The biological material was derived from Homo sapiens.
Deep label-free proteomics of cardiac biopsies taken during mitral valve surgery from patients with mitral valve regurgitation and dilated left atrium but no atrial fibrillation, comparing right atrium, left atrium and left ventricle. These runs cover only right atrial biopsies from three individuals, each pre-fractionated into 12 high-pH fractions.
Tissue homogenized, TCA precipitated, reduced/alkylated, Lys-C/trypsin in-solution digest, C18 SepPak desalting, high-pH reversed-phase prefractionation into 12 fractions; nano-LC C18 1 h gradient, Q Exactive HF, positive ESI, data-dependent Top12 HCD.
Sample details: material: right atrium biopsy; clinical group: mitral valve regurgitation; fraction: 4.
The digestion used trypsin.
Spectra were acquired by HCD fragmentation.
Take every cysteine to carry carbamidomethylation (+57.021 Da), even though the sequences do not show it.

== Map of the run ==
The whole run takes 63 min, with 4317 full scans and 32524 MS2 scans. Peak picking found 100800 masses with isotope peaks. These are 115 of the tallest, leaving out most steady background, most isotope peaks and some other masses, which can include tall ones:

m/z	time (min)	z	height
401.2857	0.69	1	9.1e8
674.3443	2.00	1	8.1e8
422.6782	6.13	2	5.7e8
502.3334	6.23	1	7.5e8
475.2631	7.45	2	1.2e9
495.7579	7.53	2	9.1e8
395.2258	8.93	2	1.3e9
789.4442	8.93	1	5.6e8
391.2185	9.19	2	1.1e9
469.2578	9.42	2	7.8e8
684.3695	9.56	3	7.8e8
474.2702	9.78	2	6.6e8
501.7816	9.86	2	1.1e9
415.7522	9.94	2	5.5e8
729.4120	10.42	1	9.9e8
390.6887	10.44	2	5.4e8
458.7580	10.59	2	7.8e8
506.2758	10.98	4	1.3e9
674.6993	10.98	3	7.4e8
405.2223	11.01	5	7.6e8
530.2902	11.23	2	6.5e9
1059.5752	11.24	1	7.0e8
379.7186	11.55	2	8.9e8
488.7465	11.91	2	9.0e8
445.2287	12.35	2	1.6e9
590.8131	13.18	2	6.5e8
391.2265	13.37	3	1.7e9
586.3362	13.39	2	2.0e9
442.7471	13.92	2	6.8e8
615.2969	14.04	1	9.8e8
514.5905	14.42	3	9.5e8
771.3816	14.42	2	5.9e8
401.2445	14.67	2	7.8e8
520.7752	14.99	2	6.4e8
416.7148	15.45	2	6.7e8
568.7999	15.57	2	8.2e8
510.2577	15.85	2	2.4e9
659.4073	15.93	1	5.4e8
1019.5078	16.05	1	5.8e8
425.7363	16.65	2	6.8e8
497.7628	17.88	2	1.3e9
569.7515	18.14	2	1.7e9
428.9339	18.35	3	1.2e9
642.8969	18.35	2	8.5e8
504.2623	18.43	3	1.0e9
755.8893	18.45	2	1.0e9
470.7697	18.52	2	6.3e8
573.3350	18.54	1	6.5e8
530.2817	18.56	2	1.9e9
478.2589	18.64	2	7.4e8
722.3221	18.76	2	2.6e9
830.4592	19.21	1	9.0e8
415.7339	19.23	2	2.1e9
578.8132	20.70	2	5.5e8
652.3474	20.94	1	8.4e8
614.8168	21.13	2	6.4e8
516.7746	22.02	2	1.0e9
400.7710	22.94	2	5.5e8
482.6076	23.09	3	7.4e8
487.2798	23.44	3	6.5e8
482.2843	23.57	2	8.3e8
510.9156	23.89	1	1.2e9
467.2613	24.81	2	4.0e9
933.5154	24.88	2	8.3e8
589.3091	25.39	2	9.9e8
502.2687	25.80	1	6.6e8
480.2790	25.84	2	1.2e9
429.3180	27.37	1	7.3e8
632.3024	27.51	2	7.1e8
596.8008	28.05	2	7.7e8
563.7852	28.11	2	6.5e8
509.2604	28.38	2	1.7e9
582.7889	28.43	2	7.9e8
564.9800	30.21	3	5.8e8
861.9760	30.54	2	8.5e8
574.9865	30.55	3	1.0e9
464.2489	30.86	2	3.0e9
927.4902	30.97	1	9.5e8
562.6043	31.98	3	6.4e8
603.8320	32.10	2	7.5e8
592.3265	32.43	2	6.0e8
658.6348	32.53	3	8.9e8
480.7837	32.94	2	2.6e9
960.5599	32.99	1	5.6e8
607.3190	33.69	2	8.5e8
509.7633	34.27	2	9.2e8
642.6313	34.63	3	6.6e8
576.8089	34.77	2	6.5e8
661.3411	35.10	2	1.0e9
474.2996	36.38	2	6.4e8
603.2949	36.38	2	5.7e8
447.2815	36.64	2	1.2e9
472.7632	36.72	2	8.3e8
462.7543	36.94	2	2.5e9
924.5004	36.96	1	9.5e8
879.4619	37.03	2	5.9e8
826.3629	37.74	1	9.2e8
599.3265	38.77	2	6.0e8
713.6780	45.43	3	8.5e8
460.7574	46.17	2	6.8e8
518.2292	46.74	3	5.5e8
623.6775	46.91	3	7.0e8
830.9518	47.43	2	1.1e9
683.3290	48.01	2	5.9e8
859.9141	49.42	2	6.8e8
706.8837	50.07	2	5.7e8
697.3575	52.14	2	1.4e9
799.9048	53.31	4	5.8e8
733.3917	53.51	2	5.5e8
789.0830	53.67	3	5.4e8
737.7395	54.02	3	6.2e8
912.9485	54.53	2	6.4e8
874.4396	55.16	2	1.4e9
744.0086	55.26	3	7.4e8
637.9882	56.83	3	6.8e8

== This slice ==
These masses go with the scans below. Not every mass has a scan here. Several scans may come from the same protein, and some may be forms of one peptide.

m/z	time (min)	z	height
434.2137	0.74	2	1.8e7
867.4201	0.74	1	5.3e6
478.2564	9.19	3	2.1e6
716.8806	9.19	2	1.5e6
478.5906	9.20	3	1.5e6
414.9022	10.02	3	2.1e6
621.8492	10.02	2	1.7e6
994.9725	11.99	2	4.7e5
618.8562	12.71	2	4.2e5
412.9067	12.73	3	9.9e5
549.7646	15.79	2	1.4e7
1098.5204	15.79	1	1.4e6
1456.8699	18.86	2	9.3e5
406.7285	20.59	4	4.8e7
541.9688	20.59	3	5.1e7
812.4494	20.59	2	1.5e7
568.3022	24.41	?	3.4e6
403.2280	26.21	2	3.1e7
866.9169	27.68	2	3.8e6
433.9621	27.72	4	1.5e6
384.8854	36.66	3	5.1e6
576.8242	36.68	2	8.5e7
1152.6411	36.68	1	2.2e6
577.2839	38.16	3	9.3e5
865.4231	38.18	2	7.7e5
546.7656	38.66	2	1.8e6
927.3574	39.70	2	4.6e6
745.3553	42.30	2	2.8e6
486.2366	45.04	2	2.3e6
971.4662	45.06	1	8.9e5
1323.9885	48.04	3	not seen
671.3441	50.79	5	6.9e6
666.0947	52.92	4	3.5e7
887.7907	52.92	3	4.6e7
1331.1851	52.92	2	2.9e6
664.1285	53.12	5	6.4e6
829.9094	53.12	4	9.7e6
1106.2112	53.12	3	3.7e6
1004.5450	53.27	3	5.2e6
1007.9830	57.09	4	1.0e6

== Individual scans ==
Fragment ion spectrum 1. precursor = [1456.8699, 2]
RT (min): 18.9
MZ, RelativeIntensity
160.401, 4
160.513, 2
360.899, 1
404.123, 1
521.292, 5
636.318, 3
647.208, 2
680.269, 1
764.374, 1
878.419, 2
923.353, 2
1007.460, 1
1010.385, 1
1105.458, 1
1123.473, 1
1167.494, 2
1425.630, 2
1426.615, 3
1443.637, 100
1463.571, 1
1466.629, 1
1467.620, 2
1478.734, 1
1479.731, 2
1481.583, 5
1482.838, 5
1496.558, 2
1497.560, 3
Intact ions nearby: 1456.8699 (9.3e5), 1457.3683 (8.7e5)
ID: no peptide assigned

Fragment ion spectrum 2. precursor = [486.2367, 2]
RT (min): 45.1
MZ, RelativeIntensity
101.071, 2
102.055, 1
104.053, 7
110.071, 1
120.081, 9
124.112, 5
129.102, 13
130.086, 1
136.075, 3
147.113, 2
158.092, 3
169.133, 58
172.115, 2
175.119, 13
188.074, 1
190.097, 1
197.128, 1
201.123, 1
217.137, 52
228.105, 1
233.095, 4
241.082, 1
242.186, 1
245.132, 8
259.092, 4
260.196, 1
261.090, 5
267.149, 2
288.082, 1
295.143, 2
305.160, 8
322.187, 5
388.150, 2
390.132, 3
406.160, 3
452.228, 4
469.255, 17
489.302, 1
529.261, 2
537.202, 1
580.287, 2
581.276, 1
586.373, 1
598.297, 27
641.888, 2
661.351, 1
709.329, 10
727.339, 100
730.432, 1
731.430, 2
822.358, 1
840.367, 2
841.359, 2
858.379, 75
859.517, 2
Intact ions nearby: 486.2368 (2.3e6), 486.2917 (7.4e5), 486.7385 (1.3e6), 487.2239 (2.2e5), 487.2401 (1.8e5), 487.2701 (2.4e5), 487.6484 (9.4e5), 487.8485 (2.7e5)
ID: IMEEFFR, highly likely / LMEEFFR, less likely
The sequence fits with Ile and with Leu.
From: 3',5'-cyclic-AMP phosphodiesterase 4D (PDE4D, Q08499) (or a close relative)
What each peak is (best match): {"imm E": 102.055, "imm M": 104.053, "imm F": 120.081, "y1-NH3": 158.092, "y1": 175.119, "a2": 217.137, "internal ME-CO": 233.095, "internal EE-H2O": 241.082, "b2": 245.132, "internal EE": 259.092, "internal ME": 261.090, "internal FF-CO": 267.149, "internal FF": 295.143, "y2-NH3": 305.160, "y2": 322.187, "internal EEF-H2O": 388.150, "internal MEE": 390.132, "internal EEF": 406.160, "y3-NH3": 452.228, "y3": 469.255, "internal MEEF": 537.202, "y4-H2O": 580.287, "y4-NH3": 581.276, "y4": 598.297, "y5-H2O": 709.329, "y5": 727.339, "y6-H2O": 840.367, "y6-NH3": 841.359, "y6": 858.379}

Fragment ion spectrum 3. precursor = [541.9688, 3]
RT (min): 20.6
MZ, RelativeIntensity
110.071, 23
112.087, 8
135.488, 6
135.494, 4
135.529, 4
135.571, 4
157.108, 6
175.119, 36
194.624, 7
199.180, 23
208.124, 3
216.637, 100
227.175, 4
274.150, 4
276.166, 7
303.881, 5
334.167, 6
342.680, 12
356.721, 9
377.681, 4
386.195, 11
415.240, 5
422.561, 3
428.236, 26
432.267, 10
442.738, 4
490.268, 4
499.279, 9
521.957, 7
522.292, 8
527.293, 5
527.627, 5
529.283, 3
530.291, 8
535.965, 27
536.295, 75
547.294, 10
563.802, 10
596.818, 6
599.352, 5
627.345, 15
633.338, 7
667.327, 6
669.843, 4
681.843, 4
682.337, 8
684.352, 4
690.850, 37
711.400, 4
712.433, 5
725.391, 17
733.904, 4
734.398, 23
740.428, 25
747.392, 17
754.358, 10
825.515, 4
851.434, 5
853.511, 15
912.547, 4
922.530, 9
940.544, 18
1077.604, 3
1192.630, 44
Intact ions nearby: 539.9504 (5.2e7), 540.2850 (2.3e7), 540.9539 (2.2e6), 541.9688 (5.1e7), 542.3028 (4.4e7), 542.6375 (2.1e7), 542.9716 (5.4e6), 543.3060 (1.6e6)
ID: LIDREIISHDTRR, almost certain
From: NADH-cytochrome b5 reductase 3 (CYB5R3, P00387)
What each peak is: {"imm H": 110.071, "imm R-NH3": 112.087, "y1-H2O": 157.108, "y1": 175.119, "a2": 199.180, "y3-NH3++": 208.124, "y3++": 216.637, "b2": 227.175, "y4++": 274.150, "y5-NH3++": 334.167, "y5++": 342.680, "y6-NH3++": 377.681, "y6++": 386.195, "y3-NH3": 415.240, "y10+++": 428.236, "y3": 432.267, "y7++": 442.738, "y8++": 499.279, "y4-H2O": 529.283, "parent-H2O+++": 535.965, "parent-NH3+++": 536.295, "y4": 547.294, "y9++": 563.802, "b10++": 596.818, "a5": 599.352, "b5": 627.345, "y10-NH3++": 633.338, "y5-NH3": 667.327, "y5": 684.352, "y11-NH3++": 690.850, "a6": 712.433, "b12++": 725.391, "b6": 740.428, "y12-NH3++": 747.392, "y6-NH3": 754.358, "a7": 825.515, "b7": 853.511, "a8": 912.547, "b8-H2O": 922.530, "b8": 940.544, "b9": 1077.604, "b10": 1192.630}

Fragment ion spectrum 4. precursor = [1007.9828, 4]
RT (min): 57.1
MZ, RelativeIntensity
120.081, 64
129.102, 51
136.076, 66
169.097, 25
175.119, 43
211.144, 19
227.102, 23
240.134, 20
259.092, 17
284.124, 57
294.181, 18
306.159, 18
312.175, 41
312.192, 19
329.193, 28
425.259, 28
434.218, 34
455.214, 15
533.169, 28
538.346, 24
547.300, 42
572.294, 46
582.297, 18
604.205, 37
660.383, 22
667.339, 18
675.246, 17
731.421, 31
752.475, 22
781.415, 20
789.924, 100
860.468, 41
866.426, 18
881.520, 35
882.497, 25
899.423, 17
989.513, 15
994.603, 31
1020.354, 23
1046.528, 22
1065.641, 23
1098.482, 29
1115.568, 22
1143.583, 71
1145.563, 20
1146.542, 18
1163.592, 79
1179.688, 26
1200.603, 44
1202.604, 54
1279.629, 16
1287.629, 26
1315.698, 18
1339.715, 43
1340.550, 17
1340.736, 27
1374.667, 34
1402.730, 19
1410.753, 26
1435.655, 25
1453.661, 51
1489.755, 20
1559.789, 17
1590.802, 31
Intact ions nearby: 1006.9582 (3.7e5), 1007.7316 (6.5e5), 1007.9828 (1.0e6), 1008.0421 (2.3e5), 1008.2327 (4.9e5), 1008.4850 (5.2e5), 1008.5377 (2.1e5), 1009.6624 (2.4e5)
ID: EELNEMISHEQLPELDNLGLDSFSSGPGEEALLQMR selected as M+1, highly likely
From: Bone morphogenetic protein 10 (BMP10, O95393)
What each peak is: {"imm F": 120.081, "y1": 175.119, "b2": 259.092, "internal PGE": 284.124, "y2": 306.159, "y3": 434.218, "internal PELD": 455.214, "y4": 547.300, "y10++": 572.294, "y5": 660.383, "y6": 731.421, "y7": 860.468, "y8": 989.513, "y9": 1046.528, "y10": 1143.583, "y11": 1200.603, "y12": 1287.629, "y13": 1374.667, "b12-H2O": 1435.655, "b12": 1453.661}

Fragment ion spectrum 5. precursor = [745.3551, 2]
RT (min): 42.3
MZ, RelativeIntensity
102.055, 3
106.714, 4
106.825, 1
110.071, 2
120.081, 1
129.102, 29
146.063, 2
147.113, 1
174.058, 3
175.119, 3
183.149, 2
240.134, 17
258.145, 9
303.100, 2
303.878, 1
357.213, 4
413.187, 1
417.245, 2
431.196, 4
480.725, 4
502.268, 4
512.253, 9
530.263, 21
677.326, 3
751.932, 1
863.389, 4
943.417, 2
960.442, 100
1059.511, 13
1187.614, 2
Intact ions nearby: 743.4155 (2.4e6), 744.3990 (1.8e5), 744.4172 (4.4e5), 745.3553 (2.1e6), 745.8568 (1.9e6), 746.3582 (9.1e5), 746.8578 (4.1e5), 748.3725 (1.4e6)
ID: [Acetyl]-MEKVPGEMEIER, almost certain
From: Cytoglobin (CYGB, Q8WWM9)
What each peak is: {"imm E": 102.055, "a1": 146.063, "b1": 174.058, "y1": 175.119, "internal EK-H2O": 240.134, "internal EK": 258.145, "b2": 303.100, "internal EKV": 357.213, "b3-H2O": 413.187, "y3": 417.245, "b3": 431.196, "y8++": 480.725, "a4": 502.268, "b4-H2O": 512.253, "b4": 530.263, "y5": 677.326, "y7": 863.389, "y8-NH3": 943.417, "y8": 960.442, "y9": 1059.511, "y10": 1187.614}

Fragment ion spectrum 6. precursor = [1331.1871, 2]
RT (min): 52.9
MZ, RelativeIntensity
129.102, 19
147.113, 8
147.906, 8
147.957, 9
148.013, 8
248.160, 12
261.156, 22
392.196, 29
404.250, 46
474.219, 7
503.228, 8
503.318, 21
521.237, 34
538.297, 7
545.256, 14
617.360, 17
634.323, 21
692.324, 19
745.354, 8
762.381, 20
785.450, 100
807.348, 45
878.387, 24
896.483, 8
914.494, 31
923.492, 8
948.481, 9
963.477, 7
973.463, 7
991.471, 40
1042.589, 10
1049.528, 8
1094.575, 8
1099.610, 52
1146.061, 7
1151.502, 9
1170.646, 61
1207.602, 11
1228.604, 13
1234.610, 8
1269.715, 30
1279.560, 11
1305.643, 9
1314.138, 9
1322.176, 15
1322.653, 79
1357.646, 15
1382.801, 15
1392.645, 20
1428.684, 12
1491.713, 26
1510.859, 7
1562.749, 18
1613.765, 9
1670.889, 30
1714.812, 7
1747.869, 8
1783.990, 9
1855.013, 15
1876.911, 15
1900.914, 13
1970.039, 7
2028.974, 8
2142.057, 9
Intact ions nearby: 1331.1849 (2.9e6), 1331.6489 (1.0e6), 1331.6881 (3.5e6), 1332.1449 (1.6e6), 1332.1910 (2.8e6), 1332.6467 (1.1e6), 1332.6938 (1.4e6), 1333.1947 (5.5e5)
ID: SKEEAFDAICQLVAGKEPANVGVTK, almost certain
From: Tubulin polymerization-promoting protein family member 3 (TPPP3, Q9BW30)
What each peak is: {"y1-H2O": 129.102, "y1": 147.113, "y2": 248.160, "y4": 404.250, "b4": 474.219, "y5": 503.318, "internal PANVGV": 538.297, "b5": 545.256, "y6": 617.360, "b6": 692.324, "y8": 785.450, "b7": 807.348, "b8": 878.387, "y9-H2O": 896.483, "y9": 914.494, "a9": 963.477, "b9-H2O": 973.463, "b9": 991.471, "y10": 1042.589, "y21++": 1094.575, "y11": 1099.610, "b10": 1151.502, "y12": 1170.646, "b23++": 1207.602, "y13": 1269.715, "b11": 1279.560, "parent-H2O++": 1322.176, "y14": 1382.801, "b12": 1392.645, "b13": 1491.713, "y15": 1510.859, "b14": 1562.749, "y16": 1670.889, "b16": 1747.869, "y18": 1855.013, "b17": 1876.911, "y19": 1970.039}
Likely co-fragmented peptide: ELEEISERLEEAGGATSVQIEMNK [z=2] - y2 261.156, y3 392.196, y4 521.237, y5 634.323, y6 762.381, y8 948.481, y9 1049.528, b10 1228.604, y12 1234.610, y13 1305.643, b11 1357.646, b12 1428.684, b15 1613.765, b16 1714.812, b18 1900.914, b19 2028.974, b20 2142.057

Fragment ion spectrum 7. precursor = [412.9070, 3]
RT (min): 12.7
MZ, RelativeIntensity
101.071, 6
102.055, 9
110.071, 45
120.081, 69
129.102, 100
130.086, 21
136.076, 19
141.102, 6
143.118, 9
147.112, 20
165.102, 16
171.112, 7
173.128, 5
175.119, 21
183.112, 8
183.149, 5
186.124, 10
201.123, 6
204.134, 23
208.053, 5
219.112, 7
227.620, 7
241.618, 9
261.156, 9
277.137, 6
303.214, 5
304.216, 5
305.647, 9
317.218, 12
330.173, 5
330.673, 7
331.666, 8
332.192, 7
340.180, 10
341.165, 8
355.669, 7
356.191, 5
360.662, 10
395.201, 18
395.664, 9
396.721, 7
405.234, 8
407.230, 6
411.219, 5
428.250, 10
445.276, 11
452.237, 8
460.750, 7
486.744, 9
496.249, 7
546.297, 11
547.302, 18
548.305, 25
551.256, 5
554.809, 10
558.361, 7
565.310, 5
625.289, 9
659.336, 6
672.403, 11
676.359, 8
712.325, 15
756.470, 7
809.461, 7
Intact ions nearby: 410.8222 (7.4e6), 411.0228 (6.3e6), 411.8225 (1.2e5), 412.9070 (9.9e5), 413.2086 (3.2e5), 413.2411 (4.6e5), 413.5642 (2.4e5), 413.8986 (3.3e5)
ID: KAVEHNIQIGK, almost certain
From: Serine/threonine-protein kinase SMG1 (SMG1, Q96Q15)
What each peak is: {"imm Q": 101.071, "imm E": 102.055, "imm H": 110.071, "y1-H2O": 129.102, "y1-NH3": 130.086, "b3-H2O++": 141.102, "y1": 147.112, "b2-NH3": 183.112, "y2-H2O": 186.124, "y2": 204.134, "y3": 317.218, "b6-NH3++": 331.666, "b6++": 340.180, "internal NIQ": 356.191, "b7++": 396.721, "y7++": 405.234, "parent-NH3+++": 407.230, "b4-NH3": 411.219, "b4": 428.250, "y4": 445.276, "b8-NH3++": 452.237, "b8++": 460.750, "y10-NH3++": 546.297, "b5-H2O": 547.302, "y10++": 554.809, "y5": 558.361, "b5": 565.310, "y6": 672.403, "y7": 809.461}

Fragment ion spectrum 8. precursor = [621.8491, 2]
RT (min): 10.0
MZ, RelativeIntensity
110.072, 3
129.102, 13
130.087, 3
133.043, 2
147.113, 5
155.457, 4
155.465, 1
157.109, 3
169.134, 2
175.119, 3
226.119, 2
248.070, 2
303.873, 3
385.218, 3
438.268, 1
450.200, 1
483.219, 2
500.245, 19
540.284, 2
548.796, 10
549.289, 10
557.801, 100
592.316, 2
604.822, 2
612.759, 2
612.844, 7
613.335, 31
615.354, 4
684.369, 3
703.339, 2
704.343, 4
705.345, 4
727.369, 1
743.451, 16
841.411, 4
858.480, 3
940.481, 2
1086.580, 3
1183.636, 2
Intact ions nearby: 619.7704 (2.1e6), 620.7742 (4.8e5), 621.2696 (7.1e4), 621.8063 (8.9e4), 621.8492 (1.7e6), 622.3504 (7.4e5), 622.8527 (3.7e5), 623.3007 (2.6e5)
ID: RVEDQVNVRK, almost certain
From: Spectrin beta chain, erythrocytic (SPTB, P11277)
What each peak is: {"y1-H2O": 129.102, "y1-NH3": 130.087, "y1": 147.113, "b3": 385.218, "b4-NH3": 483.219, "b4": 500.245, "b9-NH3++": 540.284, "b9++": 548.796, "parent-H2O++": 612.844, "parent-NH3++": 613.335, "b6": 727.369, "y6": 743.451, "b7": 841.411, "y7": 858.480, "b8": 940.481, "y9": 1086.580}

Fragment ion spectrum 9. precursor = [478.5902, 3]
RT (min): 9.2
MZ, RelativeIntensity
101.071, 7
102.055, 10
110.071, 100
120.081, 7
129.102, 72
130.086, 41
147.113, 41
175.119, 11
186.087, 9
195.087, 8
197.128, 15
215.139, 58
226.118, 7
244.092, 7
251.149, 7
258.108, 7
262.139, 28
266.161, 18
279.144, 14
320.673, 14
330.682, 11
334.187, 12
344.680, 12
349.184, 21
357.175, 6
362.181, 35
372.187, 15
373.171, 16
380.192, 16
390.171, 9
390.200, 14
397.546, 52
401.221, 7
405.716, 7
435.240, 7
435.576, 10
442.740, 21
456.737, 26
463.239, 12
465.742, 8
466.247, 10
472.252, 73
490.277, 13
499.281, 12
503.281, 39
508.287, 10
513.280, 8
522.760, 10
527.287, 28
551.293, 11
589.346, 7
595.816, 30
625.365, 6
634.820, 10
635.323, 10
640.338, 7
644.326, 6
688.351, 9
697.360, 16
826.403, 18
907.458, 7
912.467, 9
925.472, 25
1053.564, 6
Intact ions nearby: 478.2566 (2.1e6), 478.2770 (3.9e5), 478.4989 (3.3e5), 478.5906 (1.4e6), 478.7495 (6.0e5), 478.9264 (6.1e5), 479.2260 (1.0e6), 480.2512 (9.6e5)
ID: ELHKVEGHIQDK selected as M+1, almost certain
From: Oxysterol-binding protein-related protein 2 (OSBPL2, Q9H1P3)
What each peak is: {"imm Q": 101.071, "a1": 102.055, "imm H": 110.071, "y1-H2O": 129.102, "y1-NH3": 130.086, "y1": 147.113, "internal GH": 195.087, "a2": 215.139, "internal QD": 244.092, "internal LH": 251.149, "y2": 262.139, "internal HK": 266.161, "y5++": 320.673, "y6++": 349.184, "internal IQD": 357.175, "b3-H2O": 362.181, "y3-H2O": 372.187, "y3-NH3": 373.171, "b3": 380.192, "y3": 390.200, "y10+++": 397.546, "y11+++": 435.240, "y11+++ 13C": 435.576, "b8-H2O++": 456.737, "y8++": 463.239, "b8++": 465.742, "b8++ 13C": 466.247, "parent-H2O+++": 472.252, "b4-H2O": 490.277, "y4": 503.281, "b4": 508.287, "b9-H2O++": 513.280, "y9++": 527.287, "b5-H2O": 589.346, "y10++": 595.816, "b11-H2O++": 634.820, "b11-H2O++ 13C": 635.323, "y5": 640.338, "y6": 697.360, "y7": 826.403, "y8-H2O": 907.458, "b8-H2O": 912.467, "y8": 925.472, "y9": 1053.564}

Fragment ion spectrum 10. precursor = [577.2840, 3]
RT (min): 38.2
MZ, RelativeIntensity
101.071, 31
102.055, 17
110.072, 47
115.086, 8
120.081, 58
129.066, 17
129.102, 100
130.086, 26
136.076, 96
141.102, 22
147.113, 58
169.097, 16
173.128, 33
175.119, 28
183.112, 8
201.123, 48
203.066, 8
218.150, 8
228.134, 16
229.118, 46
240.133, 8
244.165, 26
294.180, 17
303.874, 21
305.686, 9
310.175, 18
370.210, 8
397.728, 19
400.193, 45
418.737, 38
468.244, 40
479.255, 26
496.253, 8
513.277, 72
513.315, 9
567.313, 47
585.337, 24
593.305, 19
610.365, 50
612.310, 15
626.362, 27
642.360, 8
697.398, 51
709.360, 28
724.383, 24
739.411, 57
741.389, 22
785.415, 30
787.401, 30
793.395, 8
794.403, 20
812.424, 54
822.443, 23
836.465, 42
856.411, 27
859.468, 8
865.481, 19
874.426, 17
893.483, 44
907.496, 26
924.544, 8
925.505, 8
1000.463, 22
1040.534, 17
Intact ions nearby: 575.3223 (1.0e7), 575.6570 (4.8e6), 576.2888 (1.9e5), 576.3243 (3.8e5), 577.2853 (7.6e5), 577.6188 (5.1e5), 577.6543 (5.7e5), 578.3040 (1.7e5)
ID: RQDILDDSGYVSAYK, almost certain
From: Tubulin polymerization-promoting protein family member 3 (TPPP3, Q9BW30)
What each peak is: {"imm Q": 101.071, "y1-H2O": 129.102, "y1-NH3": 130.086, "imm Y": 136.076, "y1": 147.113, "y2": 310.175, "b3": 400.193, "y4": 468.244, "b4-NH3": 496.253, "b4": 513.277, "y5": 567.313, "b5": 626.362, "b6": 741.389, "y7": 787.401, "b7": 856.411, "y8": 874.426, "b9": 1000.463}

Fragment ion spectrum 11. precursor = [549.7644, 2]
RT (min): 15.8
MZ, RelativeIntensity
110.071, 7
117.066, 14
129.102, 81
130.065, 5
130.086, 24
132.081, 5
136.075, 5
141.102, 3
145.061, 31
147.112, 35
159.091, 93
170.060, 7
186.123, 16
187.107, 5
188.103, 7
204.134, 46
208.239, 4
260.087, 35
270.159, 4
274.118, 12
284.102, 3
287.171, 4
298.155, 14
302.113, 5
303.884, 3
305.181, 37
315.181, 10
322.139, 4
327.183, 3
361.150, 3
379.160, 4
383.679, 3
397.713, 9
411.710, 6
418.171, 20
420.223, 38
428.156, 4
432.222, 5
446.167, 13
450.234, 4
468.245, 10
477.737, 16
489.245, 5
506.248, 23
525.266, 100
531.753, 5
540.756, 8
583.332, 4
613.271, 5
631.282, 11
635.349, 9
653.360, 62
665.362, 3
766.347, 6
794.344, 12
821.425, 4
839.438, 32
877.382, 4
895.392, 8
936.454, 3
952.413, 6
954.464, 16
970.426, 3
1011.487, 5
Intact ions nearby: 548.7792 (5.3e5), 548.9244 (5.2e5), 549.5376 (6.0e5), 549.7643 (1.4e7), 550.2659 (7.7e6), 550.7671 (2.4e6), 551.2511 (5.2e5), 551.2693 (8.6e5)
ID: SGDWKGYTGK, almost certain
From: Glucose-6-phosphate isomerase (GPI, P06744)
What each peak is: {"a2": 117.066, "y1-H2O": 129.102, "y1-NH3": 130.086, "imm Y": 136.075, "b2": 145.061, "y1": 147.112, "imm W": 159.091, "y2-H2O": 186.123, "y2-NH3": 187.107, "y2": 204.134, "b3": 260.087, "internal DW-CO": 274.118, "y3-H2O": 287.171, "internal DW": 302.113, "y3": 305.181, "internal WK": 315.181, "internal GYT": 322.139, "y6++": 327.183, "internal GYTG": 379.160, "y7-NH3++": 411.710, "a4": 418.171, "y7++": 420.223, "b4-H2O": 428.156, "b4": 446.167, "y4-H2O": 450.234, "y4": 468.245, "y8++": 477.737, "y9++": 506.248, "y5": 525.266, "parent-H2O++": 540.756, "b6-H2O": 613.271, "b6": 631.282, "y6-H2O": 635.349, "y6": 653.360, "a7": 766.347, "b7": 794.344, "y7-H2O": 821.425, "y7": 839.438, "b8-H2O": 877.382, "b8": 895.392, "y8-H2O": 936.454, "b9": 952.413, "y8": 954.464, "y9": 1011.487}

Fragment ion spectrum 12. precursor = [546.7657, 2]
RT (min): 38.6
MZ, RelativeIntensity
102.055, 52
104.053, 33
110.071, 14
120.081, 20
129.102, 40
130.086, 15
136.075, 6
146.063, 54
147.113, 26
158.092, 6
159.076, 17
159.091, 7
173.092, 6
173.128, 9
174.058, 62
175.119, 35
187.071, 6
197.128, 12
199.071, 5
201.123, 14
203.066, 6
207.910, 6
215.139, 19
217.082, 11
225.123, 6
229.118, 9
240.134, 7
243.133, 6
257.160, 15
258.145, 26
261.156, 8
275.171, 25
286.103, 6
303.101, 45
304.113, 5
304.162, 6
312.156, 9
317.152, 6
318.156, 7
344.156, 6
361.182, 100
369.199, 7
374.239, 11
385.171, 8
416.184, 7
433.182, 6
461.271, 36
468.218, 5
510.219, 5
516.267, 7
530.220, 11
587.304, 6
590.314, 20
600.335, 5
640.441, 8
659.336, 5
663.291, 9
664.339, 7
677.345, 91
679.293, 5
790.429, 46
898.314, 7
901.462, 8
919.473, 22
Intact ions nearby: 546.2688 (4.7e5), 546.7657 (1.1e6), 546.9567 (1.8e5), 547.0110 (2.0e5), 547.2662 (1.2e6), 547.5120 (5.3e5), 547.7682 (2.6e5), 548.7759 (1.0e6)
ID: [Acetyl]-MELSESVQK, almost certain
From: COMM domain-containing protein 3 (COMMD3, Q9UBI1)
What each peak is: {"imm E": 102.055, "imm M": 104.053, "y1-H2O": 129.102, "y1-NH3": 130.086, "a1": 146.063, "y1": 147.113, "internal LS-CO": 173.128, "b1": 174.058, "internal SE-H2O": 199.071, "internal LS": 201.123, "internal EL-CO": 215.139, "internal SE": 217.082, "internal EL-H2O": 225.123, "internal EL": 243.133, "y2-H2O": 257.160, "y2-NH3": 258.145, "y2": 275.171, "internal SES-H2O": 286.103, "b2": 303.101, "internal SES": 304.113, "y3": 374.239, "b3": 416.184, "y4": 461.271, "y5": 590.314, "y6-H2O": 659.336, "y6": 677.345, "y7": 790.429, "y8-H2O": 901.462, "y8": 919.473}

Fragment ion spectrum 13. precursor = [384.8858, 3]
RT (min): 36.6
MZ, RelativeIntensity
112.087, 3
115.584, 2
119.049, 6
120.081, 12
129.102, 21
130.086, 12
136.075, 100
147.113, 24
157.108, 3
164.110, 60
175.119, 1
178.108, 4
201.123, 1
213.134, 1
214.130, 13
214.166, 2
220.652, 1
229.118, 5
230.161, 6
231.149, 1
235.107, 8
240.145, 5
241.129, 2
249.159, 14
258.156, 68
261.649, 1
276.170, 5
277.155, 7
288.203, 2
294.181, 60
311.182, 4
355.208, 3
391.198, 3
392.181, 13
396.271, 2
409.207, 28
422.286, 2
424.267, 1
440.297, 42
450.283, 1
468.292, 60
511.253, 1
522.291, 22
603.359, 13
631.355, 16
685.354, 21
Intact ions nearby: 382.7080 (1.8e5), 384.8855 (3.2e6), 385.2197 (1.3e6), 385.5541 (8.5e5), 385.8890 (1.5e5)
ID: RTPLYIDFK, almost certain
From: Bone morphogenetic protein 10 (BMP10, O95393)
What each peak is: {"imm R-NH3": 112.087, "imm F": 120.081, "y1-H2O": 129.102, "y1-NH3": 130.086, "imm Y": 136.075, "y1": 147.113, "b3++": 178.108, "internal ID-CO": 201.123, "internal ID": 229.118, "a2": 230.161, "b2-H2O": 240.145, "b2-NH3": 241.129, "b2": 258.156, "y4++": 261.649, "y2-H2O": 276.170, "y2-NH3": 277.155, "y2": 294.181, "b3": 355.208, "y3-H2O": 391.198, "y3-NH3": 392.181, "y3": 409.207, "a4": 440.297, "b4-H2O": 450.283, "b4": 468.292, "y4": 522.291, "a5": 603.359, "b5": 631.355, "y5": 685.354}

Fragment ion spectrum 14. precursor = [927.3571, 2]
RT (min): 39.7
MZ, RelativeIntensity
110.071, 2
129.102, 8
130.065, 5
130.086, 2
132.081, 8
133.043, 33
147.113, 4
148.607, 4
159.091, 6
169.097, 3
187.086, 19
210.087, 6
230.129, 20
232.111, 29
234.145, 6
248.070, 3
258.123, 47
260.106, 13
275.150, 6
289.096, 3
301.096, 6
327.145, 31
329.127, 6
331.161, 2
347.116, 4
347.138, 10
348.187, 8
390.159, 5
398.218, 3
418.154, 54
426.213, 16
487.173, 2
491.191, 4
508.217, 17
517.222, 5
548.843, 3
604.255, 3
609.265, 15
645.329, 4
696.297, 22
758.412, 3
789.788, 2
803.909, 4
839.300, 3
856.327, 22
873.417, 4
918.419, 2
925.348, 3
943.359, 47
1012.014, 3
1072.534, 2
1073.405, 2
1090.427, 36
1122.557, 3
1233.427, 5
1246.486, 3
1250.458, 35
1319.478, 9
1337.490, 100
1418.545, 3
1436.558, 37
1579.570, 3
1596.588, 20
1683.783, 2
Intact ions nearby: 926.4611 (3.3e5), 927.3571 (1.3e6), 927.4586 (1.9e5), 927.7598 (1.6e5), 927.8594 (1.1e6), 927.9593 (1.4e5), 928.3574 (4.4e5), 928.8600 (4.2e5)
ID: AWCVSCFSCSTCNSK, almost certain
From: LIM and senescent cell antigen-like-containing domain protein 2 (LIMS2, Q7Z4I7)
What each peak is: {"y1-H2O": 129.102, "y1-NH3": 130.086, "imm C(cam)": 133.043, "y1": 147.113, "imm W": 159.091, "a2": 230.129, "internal CV-CO": 232.111, "y2": 234.145, "internal SC": 248.070, "b2": 258.123, "internal CV": 260.106, "internal CVS-H2O": 329.127, "y3-NH3": 331.161, "internal WC": 347.116, "internal CVS": 347.138, "y3": 348.187, "a3": 390.159, "b3": 418.154, "y4-NH3": 491.191, "y4": 508.217, "b4": 517.222, "b5": 604.255, "y5": 609.265, "y6": 696.297, "y13-H2O++": 789.788, "y7-NH3": 839.300, "y7": 856.327, "y8-H2O": 925.348, "y8": 943.359, "y9-NH3": 1073.405, "y9": 1090.427, "y10-NH3": 1233.427, "y10": 1250.458, "y11-H2O": 1319.478, "y11": 1337.490, "y12-H2O": 1418.545, "y12": 1436.558, "y13-NH3": 1579.570, "y13": 1596.588}

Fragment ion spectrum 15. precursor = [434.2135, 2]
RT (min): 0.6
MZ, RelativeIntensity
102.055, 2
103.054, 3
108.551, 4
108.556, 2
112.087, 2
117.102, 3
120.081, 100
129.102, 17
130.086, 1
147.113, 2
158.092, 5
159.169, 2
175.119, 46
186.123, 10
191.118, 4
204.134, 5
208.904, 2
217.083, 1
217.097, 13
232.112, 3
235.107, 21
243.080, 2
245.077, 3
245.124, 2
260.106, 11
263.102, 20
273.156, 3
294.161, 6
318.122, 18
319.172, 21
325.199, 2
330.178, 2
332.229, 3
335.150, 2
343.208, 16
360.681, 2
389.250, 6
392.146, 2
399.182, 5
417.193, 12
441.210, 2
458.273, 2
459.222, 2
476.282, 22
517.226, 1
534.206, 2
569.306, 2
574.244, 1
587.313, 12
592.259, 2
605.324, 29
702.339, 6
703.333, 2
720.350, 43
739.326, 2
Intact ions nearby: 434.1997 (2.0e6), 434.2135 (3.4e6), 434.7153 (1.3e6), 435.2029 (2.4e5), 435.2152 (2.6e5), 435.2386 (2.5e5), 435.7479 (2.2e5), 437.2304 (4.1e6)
ID: FDESGKGK, almost certain
From: Tubulin polymerization-promoting protein family member 3 (TPPP3, Q9BW30) (or a close relative)
What each peak is: {"imm E": 102.055, "imm F": 120.081, "y1-H2O": 129.102, "y1-NH3": 130.086, "y1": 147.113, "y2-H2O": 186.123, "y2": 204.134, "internal ES": 217.083, "a2": 235.107, "internal DE": 245.077, "b2": 263.102, "internal SGK": 273.156, "y6-H2O++": 294.161, "internal SGKG": 330.178, "y3": 332.229, "y7++": 360.681, "y4": 389.250, "b3": 392.146, "y5-H2O": 458.273, "y5": 476.282, "y6-H2O": 587.313, "y6": 605.324, "y7-H2O": 702.339, "y7": 720.350}

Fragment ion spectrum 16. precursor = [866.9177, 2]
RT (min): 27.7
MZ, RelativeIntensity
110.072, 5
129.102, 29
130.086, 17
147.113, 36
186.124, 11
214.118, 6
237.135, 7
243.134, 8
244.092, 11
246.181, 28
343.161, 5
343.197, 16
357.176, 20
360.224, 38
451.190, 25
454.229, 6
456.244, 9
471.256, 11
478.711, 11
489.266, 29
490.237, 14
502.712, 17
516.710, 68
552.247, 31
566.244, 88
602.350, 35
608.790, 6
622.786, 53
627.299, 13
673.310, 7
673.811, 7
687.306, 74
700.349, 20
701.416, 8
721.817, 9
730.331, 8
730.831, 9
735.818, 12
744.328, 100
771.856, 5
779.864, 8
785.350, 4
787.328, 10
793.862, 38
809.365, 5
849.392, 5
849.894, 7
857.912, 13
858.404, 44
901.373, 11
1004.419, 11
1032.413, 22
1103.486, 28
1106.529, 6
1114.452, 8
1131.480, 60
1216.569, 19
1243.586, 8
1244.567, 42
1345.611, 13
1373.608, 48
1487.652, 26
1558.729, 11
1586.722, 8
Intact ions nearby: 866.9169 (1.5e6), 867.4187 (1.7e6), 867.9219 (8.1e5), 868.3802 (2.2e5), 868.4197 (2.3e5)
ID: AFDRHCNMVLENVK, almost certain
From: Small nuclear ribonucleoprotein Sm D2 (SNRPD2, P62316)
What each peak is: {"imm H": 110.072, "y1-H2O": 129.102, "y1-NH3": 130.086, "y1": 147.113, "internal NV-CO": 186.124, "internal NV": 214.118, "internal LE": 243.134, "internal EN": 244.092, "y2": 246.181, "internal ENV": 343.161, "y3-NH3": 343.197, "internal LEN": 357.176, "y3": 360.224, "b7++": 451.190, "internal VLEN": 456.244, "y4-H2O": 471.256, "y4": 489.266, "b4": 490.237, "b8++": 516.710, "b9++": 566.244, "y5": 602.350, "b10++": 622.786, "b5": 627.299, "b11++": 687.306, "y11++": 700.349, "y6": 701.416, "b12-NH3++": 735.818, "b12++": 744.328, "b13-NH3++": 785.350, "b6": 787.328, "b13++": 793.862, "parent-H2O++": 857.912, "parent-NH3++": 858.404, "b7": 901.373, "a8": 1004.419, "b8": 1032.413, "a9": 1103.486, "y9": 1106.529, "b9-NH3": 1114.452, "b9": 1131.480, "a10": 1216.569, "y10": 1243.586, "b10": 1244.567, "a11": 1345.611, "b11": 1373.608, "b12": 1487.652, "a13": 1558.729, "b13": 1586.722}

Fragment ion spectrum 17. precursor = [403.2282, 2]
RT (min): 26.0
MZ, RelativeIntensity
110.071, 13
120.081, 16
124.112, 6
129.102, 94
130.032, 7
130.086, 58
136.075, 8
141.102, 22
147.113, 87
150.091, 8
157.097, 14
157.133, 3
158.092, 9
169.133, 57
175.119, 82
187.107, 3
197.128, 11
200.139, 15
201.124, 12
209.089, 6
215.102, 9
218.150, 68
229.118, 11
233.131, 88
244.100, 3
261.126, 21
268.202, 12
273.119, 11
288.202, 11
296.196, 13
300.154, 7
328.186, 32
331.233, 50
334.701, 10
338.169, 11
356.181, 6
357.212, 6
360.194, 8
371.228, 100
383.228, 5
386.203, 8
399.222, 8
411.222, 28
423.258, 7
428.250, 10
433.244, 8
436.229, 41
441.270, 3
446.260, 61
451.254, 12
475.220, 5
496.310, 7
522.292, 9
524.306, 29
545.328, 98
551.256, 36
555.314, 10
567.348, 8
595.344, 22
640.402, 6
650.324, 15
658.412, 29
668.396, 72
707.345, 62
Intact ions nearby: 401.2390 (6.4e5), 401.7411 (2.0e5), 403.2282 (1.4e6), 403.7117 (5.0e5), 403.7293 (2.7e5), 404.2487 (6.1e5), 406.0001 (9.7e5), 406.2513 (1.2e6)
ID: M[Oxidation]LVDLAK, almost certain
From: Glucose-6-phosphate isomerase (GPI, P06744)
What each peak is: {"y1-H2O": 129.102, "y1-NH3": 130.086, "y1": 147.113, "b2-CH4SO": 197.128, "y2-H2O": 200.139, "y2-NH3": 201.124, "y2": 218.150, "a2": 233.131, "b2": 261.126, "b3-CH4SO": 296.196, "internal DLA": 300.154, "internal LVD": 328.186, "y3": 331.233, "b3": 360.194, "parent-CH4SO++": 371.228, "internal VDLA": 399.222, "b4-CH4SO": 411.222, "y4-H2O": 428.250, "internal LVDL": 441.270, "y4": 446.260, "b4": 475.220, "b5-CH4SO": 524.306, "y5": 545.328, "b6-CH4SO": 595.344, "y6-H2O": 640.402, "y6": 658.412}

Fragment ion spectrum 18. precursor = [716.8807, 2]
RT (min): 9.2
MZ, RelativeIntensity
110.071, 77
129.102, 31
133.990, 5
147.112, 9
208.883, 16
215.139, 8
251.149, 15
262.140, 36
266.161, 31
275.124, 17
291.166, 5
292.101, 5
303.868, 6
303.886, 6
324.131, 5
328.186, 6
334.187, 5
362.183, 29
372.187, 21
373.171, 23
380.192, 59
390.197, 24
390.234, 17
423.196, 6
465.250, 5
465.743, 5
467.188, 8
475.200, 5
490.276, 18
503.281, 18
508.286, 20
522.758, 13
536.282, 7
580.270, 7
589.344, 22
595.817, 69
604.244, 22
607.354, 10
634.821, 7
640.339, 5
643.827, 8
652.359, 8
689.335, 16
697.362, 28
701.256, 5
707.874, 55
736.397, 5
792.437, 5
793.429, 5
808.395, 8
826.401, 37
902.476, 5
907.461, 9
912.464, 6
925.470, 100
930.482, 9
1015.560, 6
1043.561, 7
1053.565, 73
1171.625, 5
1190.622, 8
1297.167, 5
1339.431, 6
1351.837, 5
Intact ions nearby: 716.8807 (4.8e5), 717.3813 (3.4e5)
ID: ELHKVEGHIQDK, almost certain
From: Oxysterol-binding protein-related protein 2 (OSBPL2, Q9H1P3)
What each peak is: {"imm H": 110.071, "y1-H2O": 129.102, "y1": 147.112, "a2": 215.139, "internal LH": 251.149, "y2": 262.140, "internal HK": 266.161, "internal EGH": 324.131, "b3-H2O": 362.183, "y3-H2O": 372.187, "y3-NH3": 373.171, "b3": 380.192, "y3": 390.197, "internal VEGH": 423.196, "b8++": 465.743, "b4-H2O": 490.276, "y4": 503.281, "b4": 508.286, "b5-H2O": 589.344, "y10++": 595.817, "b5": 607.354, "b11-H2O++": 634.821, "y5": 640.339, "b11++": 643.827, "y11++": 652.359, "y6": 697.362, "parent-H2O++": 707.874, "b6": 736.397, "y7-H2O": 808.395, "y7": 826.401, "y8-H2O": 907.461, "b8-H2O": 912.464, "y8": 925.470, "b8": 930.482, "a9": 1015.560, "b9": 1043.561, "y9": 1053.565, "b10": 1171.625, "y10": 1190.622}

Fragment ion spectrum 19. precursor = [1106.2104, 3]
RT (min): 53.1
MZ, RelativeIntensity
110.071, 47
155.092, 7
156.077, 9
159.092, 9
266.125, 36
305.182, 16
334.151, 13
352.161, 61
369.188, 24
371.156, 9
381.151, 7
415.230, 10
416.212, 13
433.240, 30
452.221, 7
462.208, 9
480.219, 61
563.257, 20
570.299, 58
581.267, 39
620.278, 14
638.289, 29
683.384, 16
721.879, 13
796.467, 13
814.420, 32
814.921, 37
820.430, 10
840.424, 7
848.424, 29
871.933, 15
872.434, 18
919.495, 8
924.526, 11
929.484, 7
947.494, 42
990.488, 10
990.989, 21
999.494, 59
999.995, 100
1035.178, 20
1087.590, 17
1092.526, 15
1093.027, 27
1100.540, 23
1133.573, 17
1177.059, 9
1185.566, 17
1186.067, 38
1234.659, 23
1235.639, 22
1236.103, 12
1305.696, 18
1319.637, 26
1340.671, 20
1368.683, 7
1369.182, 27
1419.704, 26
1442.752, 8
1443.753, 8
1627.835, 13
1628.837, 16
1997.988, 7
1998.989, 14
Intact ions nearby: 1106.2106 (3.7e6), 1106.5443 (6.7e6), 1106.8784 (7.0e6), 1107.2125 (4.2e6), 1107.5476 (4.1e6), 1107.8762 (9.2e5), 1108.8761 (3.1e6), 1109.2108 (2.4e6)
ID: VDHQTGPIVWGEPGTN[Deamidated]GQHAFYQLIHQGTK, almost certain
From: Glucose-6-phosphate isomerase (GPI, P06744)
What each peak is: {"imm H": 110.071, "imm W": 159.092, "internal HQ": 266.125, "y3": 305.182, "b3-H2O": 334.151, "b3": 352.161, "internal PGTN[Deamidated]": 371.156, "internal DHQ": 381.151, "y4-H2O": 415.230, "y4-NH3": 416.212, "y4": 433.240, "b4-H2O": 462.208, "b4": 480.219, "b5-H2O": 563.257, "y5": 570.299, "b5": 581.267, "b6-H2O": 620.278, "b6": 638.289, "y6": 683.384, "y12++": 721.879, "y7": 796.467, "y14++": 814.420, "y14++ 13C": 814.921, "a8": 820.430, "b8": 848.424, "y15++": 871.933, "y15++ 13C": 872.434, "a9": 919.495, "y8": 924.526, "b9-H2O": 929.484, "b9": 947.494, "y18-H2O++": 990.488, "y18-NH3++": 990.989, "y18++": 999.494, "y18++ 13C": 999.995, "y9": 1087.590, "y20++": 1092.526, "y20++ 13C": 1093.027, "parent-NH3+++": 1100.540, "b10": 1133.573, "y21-NH3++": 1177.059, "y21++": 1185.566, "y21++ 13C": 1186.067, "y10": 1234.659, "y11": 1305.696, "b12": 1319.637, "y25++": 1368.683, "y12": 1442.752, "y12 13C": 1443.753, "y14": 1627.835, "y14 13C": 1628.837, "y18": 1997.988, "y18 13C": 1998.989}

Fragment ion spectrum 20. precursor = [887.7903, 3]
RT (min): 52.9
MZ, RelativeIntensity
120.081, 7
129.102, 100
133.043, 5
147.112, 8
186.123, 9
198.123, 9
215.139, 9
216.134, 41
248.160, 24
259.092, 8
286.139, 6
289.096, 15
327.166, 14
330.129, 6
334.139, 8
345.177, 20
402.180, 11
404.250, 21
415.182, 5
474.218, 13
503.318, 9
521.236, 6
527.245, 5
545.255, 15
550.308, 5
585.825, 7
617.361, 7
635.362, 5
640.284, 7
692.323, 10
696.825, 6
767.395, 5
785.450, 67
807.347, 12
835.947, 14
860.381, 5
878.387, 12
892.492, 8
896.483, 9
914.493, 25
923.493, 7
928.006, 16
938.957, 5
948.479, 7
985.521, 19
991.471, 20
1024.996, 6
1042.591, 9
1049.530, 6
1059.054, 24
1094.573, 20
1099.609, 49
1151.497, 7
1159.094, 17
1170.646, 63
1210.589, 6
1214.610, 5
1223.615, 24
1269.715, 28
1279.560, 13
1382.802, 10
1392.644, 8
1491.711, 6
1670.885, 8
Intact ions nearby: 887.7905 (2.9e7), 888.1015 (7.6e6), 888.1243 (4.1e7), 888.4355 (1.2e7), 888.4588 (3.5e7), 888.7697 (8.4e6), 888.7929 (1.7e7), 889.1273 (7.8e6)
Same neutral mass as scan 6, in a different charge state and at about the same time. Recurring here: that scan's y9, y10, y11, y12, y13, y14, y16 and y21++.
ID: SKEEAFDAICQLVAGKEPANVGVTK, almost certain
From: Tubulin polymerization-promoting protein family member 3 (TPPP3, Q9BW30)
What each peak is: {"imm F": 120.081, "y1-H2O": 129.102, "imm C(cam)": 133.043, "y1": 147.112, "internal GK": 186.123, "b2-H2O": 198.123, "b2": 216.134, "y2": 248.160, "internal EE": 259.092, "internal CQ": 289.096, "b3-H2O": 327.166, "internal EEA": 330.129, "internal AFD": 334.139, "b3": 345.177, "internal ICQ": 402.180, "y4": 404.250, "b4": 474.218, "y5": 503.318, "b5-H2O": 527.245, "b5": 545.255, "y11++": 550.308, "y12++": 585.825, "y6": 617.361, "y13++": 635.362, "b11++": 640.284, "b6": 692.323, "b12++": 696.825, "y8": 785.450, "b7": 807.347, "y16++": 835.947, "b8-H2O": 860.381, "b8": 878.387, "y17++": 892.492, "y9-H2O": 896.483, "y9": 914.493, "y18++": 928.006, "b17++": 938.957, "y19++": 985.521, "b9": 991.471, "y10": 1042.591, "y20++": 1059.054, "y21++": 1094.573, "y11": 1099.609, "b10": 1151.497, "y22++": 1159.094, "y12": 1170.646, "y23-H2O++": 1214.610, "y23++": 1223.615, "y13": 1269.715, "b11": 1279.560, "y14": 1382.802, "b12": 1392.644, "b13": 1491.711, "y16": 1670.885}

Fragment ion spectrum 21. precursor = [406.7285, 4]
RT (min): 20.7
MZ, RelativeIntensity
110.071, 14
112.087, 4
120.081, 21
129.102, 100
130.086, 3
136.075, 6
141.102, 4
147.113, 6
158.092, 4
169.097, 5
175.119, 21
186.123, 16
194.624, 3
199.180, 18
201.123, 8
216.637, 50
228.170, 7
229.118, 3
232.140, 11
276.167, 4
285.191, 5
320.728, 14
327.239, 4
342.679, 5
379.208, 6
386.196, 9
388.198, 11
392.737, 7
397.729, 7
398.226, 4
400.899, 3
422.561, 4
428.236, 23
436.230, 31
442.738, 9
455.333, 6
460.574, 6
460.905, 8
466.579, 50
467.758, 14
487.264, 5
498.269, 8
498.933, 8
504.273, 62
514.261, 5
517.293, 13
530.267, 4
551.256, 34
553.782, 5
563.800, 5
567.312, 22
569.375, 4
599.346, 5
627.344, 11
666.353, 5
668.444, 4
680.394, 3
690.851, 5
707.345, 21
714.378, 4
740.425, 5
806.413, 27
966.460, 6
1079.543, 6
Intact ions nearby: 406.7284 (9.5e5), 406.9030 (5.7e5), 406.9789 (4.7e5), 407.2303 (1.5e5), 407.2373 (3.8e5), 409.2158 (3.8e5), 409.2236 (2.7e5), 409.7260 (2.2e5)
The same neutral mass as scan 3, in a different charge state and at about the same time. Shared peaks include that scan's b6, y1, y3++, y5++, y6++, y7++, y9++ and y10+++.
ID: LIDREIISHDTRR, almost certain
From: NADH-cytochrome b5 reductase 3 (CYB5R3, P00387)
What each peak is: {"imm H": 110.071, "imm R-NH3": 112.087, "y1-NH3": 158.092, "y1": 175.119, "a2": 199.180, "y3++": 216.637, "y5++": 342.679, "y6++": 386.196, "y10+++": 428.236, "y7++": 442.738, "y11+++": 466.579, "y12+++": 504.273, "internal IDRE": 514.261, "y4-NH3": 530.267, "y9++": 563.800, "a5": 599.346, "b5": 627.344, "y11-NH3++": 690.851, "b6": 740.425}

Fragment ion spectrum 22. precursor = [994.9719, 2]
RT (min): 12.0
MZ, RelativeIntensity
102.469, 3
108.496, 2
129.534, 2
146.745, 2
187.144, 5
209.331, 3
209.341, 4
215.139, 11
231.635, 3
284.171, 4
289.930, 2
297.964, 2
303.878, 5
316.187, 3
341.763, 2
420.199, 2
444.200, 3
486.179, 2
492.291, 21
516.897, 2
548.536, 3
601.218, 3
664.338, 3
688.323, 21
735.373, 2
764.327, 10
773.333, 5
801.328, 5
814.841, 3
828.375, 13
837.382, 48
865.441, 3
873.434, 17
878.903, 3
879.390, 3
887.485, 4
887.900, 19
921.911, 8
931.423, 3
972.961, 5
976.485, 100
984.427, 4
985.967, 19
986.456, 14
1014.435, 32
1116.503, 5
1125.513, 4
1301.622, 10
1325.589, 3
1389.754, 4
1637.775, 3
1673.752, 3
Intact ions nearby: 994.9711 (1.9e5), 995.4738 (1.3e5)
ID: TLTPGGHAEHDGKPFCHK, almost certain
From: Cysteine-rich protein 2 (CRIP2, P52943)
What each peak is: {"a2": 187.144, "b2": 215.139, "y2": 284.171, "b3": 316.187, "internal PGGHA": 420.199, "y3": 444.200, "b7": 664.338, "y5": 688.323, "b8": 735.373, "y15-H2O++": 828.375, "y15++": 837.382, "y7": 873.434, "y16-H2O++": 878.903, "y16-NH3++": 879.390, "y16++": 887.900, "b17++": 921.911, "parent-H2O++": 985.967, "parent-NH3++": 986.456, "b11": 1116.503, "y9": 1125.513, "b13": 1301.622, "y11": 1325.589, "y15": 1673.752}

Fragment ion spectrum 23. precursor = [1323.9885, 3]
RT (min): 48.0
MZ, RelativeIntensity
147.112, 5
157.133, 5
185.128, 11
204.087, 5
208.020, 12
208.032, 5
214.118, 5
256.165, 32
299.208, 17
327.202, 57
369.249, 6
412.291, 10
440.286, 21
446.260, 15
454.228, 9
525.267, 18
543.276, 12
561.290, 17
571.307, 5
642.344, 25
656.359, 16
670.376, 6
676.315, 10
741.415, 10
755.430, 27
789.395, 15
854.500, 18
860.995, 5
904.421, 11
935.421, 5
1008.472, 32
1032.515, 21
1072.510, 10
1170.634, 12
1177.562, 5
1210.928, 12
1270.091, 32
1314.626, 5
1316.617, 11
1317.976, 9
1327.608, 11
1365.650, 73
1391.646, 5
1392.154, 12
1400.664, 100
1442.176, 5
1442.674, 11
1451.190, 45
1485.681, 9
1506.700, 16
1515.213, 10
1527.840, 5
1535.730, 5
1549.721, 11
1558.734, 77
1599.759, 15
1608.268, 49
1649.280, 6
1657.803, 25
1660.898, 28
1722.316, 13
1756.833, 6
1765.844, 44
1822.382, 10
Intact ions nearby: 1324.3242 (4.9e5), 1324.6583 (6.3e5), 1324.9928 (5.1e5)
ID: LAAAISEVVSQTPASTTQAGAPPRDTSQSDKDLDDALDK, almost certain
From: Calpastatin (CAST, P20810)
What each peak is: {"y1": 147.112, "a2": 157.133, "b2": 185.128, "internal AAA": 214.118, "b3": 256.165, "a4": 299.208, "b4": 327.202, "a5": 412.291, "b5": 440.286, "y4": 446.260, "y5-H2O": 543.276, "y5": 561.290, "b7": 656.359, "y6": 676.315, "b8": 755.430, "y7": 789.395, "b9": 854.500, "y8": 904.421, "y18++": 1008.472, "y9": 1032.515, "y20++": 1072.510, "b12": 1170.634, "y25++": 1316.617, "parent-H2O+++": 1317.976, "y27-H2O++": 1391.646, "y27-NH3++": 1392.154, "y27++": 1400.664, "y28-H2O++": 1442.176, "y28-NH3++": 1442.674, "y28++": 1451.190, "y29-NH3++": 1506.700, "y29++": 1515.213, "y30-H2O++": 1549.721, "y30++": 1558.734, "y31-NH3++": 1599.759, "y31++": 1608.268, "y32-NH3++": 1649.280, "y32++": 1657.803, "y33++": 1722.316, "y34-H2O++": 1756.833, "y34++": 1765.844, "y35++": 1822.382}

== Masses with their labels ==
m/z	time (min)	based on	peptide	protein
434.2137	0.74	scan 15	FDESGKGK	TPPP3 (or a close relative)
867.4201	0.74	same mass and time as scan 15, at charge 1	FDESGKGK	TPPP3 (or a close relative)
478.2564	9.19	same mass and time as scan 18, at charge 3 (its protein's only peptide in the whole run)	ELHKVEGHIQDK	OSBPL2 (rests on one peptide)
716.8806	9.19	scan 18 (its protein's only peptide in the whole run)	ELHKVEGHIQDK	OSBPL2 (rests on one peptide)
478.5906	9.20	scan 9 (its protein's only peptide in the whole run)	ELHKVEGHIQDK selected as M+1	OSBPL2 (rests on one peptide)
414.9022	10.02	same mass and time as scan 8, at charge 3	RVEDQVNVRK	SPTB
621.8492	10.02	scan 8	RVEDQVNVRK	SPTB
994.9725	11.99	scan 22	TLTPGGHAEHDGKPFCHK	CRIP2
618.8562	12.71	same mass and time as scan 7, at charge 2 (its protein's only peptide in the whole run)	KAVEHNIQIGK	SMG1 (rests on one peptide)
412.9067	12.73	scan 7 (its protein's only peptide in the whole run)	KAVEHNIQIGK	SMG1 (rests on one peptide)
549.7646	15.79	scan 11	SGDWKGYTGK	GPI
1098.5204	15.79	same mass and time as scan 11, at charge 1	SGDWKGYTGK	GPI
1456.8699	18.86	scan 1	unlabelled	-
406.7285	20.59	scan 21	LIDREIISHDTRR	CYB5R3
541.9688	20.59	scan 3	LIDREIISHDTRR	CYB5R3
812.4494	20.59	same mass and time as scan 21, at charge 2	LIDREIISHDTRR	CYB5R3
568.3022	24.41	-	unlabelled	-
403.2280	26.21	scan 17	M[Oxidation]LVDLAK	GPI
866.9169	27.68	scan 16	AFDRHCNMVLENVK	SNRPD2
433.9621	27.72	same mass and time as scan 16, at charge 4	AFDRHCNMVLENVK	SNRPD2
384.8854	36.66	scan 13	RTPLYIDFK	BMP10
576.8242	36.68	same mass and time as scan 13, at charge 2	RTPLYIDFK	BMP10
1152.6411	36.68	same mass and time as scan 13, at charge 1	RTPLYIDFK	BMP10
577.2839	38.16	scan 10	RQDILDDSGYVSAYK	TPPP3
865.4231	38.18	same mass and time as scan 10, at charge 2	RQDILDDSGYVSAYK	TPPP3
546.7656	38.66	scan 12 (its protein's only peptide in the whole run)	[Acetyl]-MELSESVQK	COMMD3 (rests on one peptide)
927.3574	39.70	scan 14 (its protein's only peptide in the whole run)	AWCVSCFSCSTCNSK	LIMS2 (rests on one peptide)
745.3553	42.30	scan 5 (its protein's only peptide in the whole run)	[Acetyl]-MEKVPGEMEIER	CYGB (rests on one peptide)
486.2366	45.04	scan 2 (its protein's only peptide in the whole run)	IMEEFFR	PDE4D (or a close relative) (rests on one peptide)
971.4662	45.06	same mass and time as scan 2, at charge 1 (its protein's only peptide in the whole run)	IMEEFFR	PDE4D (or a close relative) (rests on one peptide)
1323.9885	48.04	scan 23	LAAAISEVVSQTPASTTQAGAPPRDTSQSDKDLDDALDK	CAST
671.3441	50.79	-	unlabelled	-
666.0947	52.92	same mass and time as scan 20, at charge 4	SKEEAFDAICQLVAGKEPANVGVTK	TPPP3
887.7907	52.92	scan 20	SKEEAFDAICQLVAGKEPANVGVTK	TPPP3
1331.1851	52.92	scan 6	SKEEAFDAICQLVAGKEPANVGVTK	TPPP3
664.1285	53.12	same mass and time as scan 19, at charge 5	VDHQTGPIVWGEPGTN[Deamidated]GQHAFYQLIHQGTK	GPI
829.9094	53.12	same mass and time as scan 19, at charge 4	VDHQTGPIVWGEPGTN[Deamidated]GQHAFYQLIHQGTK	GPI
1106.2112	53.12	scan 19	VDHQTGPIVWGEPGTN[Deamidated]GQHAFYQLIHQGTK	GPI
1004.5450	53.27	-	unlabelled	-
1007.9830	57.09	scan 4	EELNEMISHEQLPELDNLGLDSFSSGPGEEALLQMR selected as M+1	BMP10

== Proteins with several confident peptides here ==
- Scans 4 and 13: 2 peptides of Bone morphogenetic protein 10 (BMP10, O95393). These scans cover residues 268-303 and 325-333 of its 424 residues.
- Scans 6, 10, 15 and 20: 3 peptides of Tubulin polymerization-promoting protein family member 3 (TPPP3, Q9BW30). These scans cover residues 91-115, 139-146 and 151-165 of its 176 residues. 1 of the peptides could also come from a close relative.
- Scans 11, 17 and 19: 3 peptides of Glucose-6-phosphate isomerase (GPI, P06744). These scans cover residues 67-73, 138-147 and 371-400 of its 558 residues.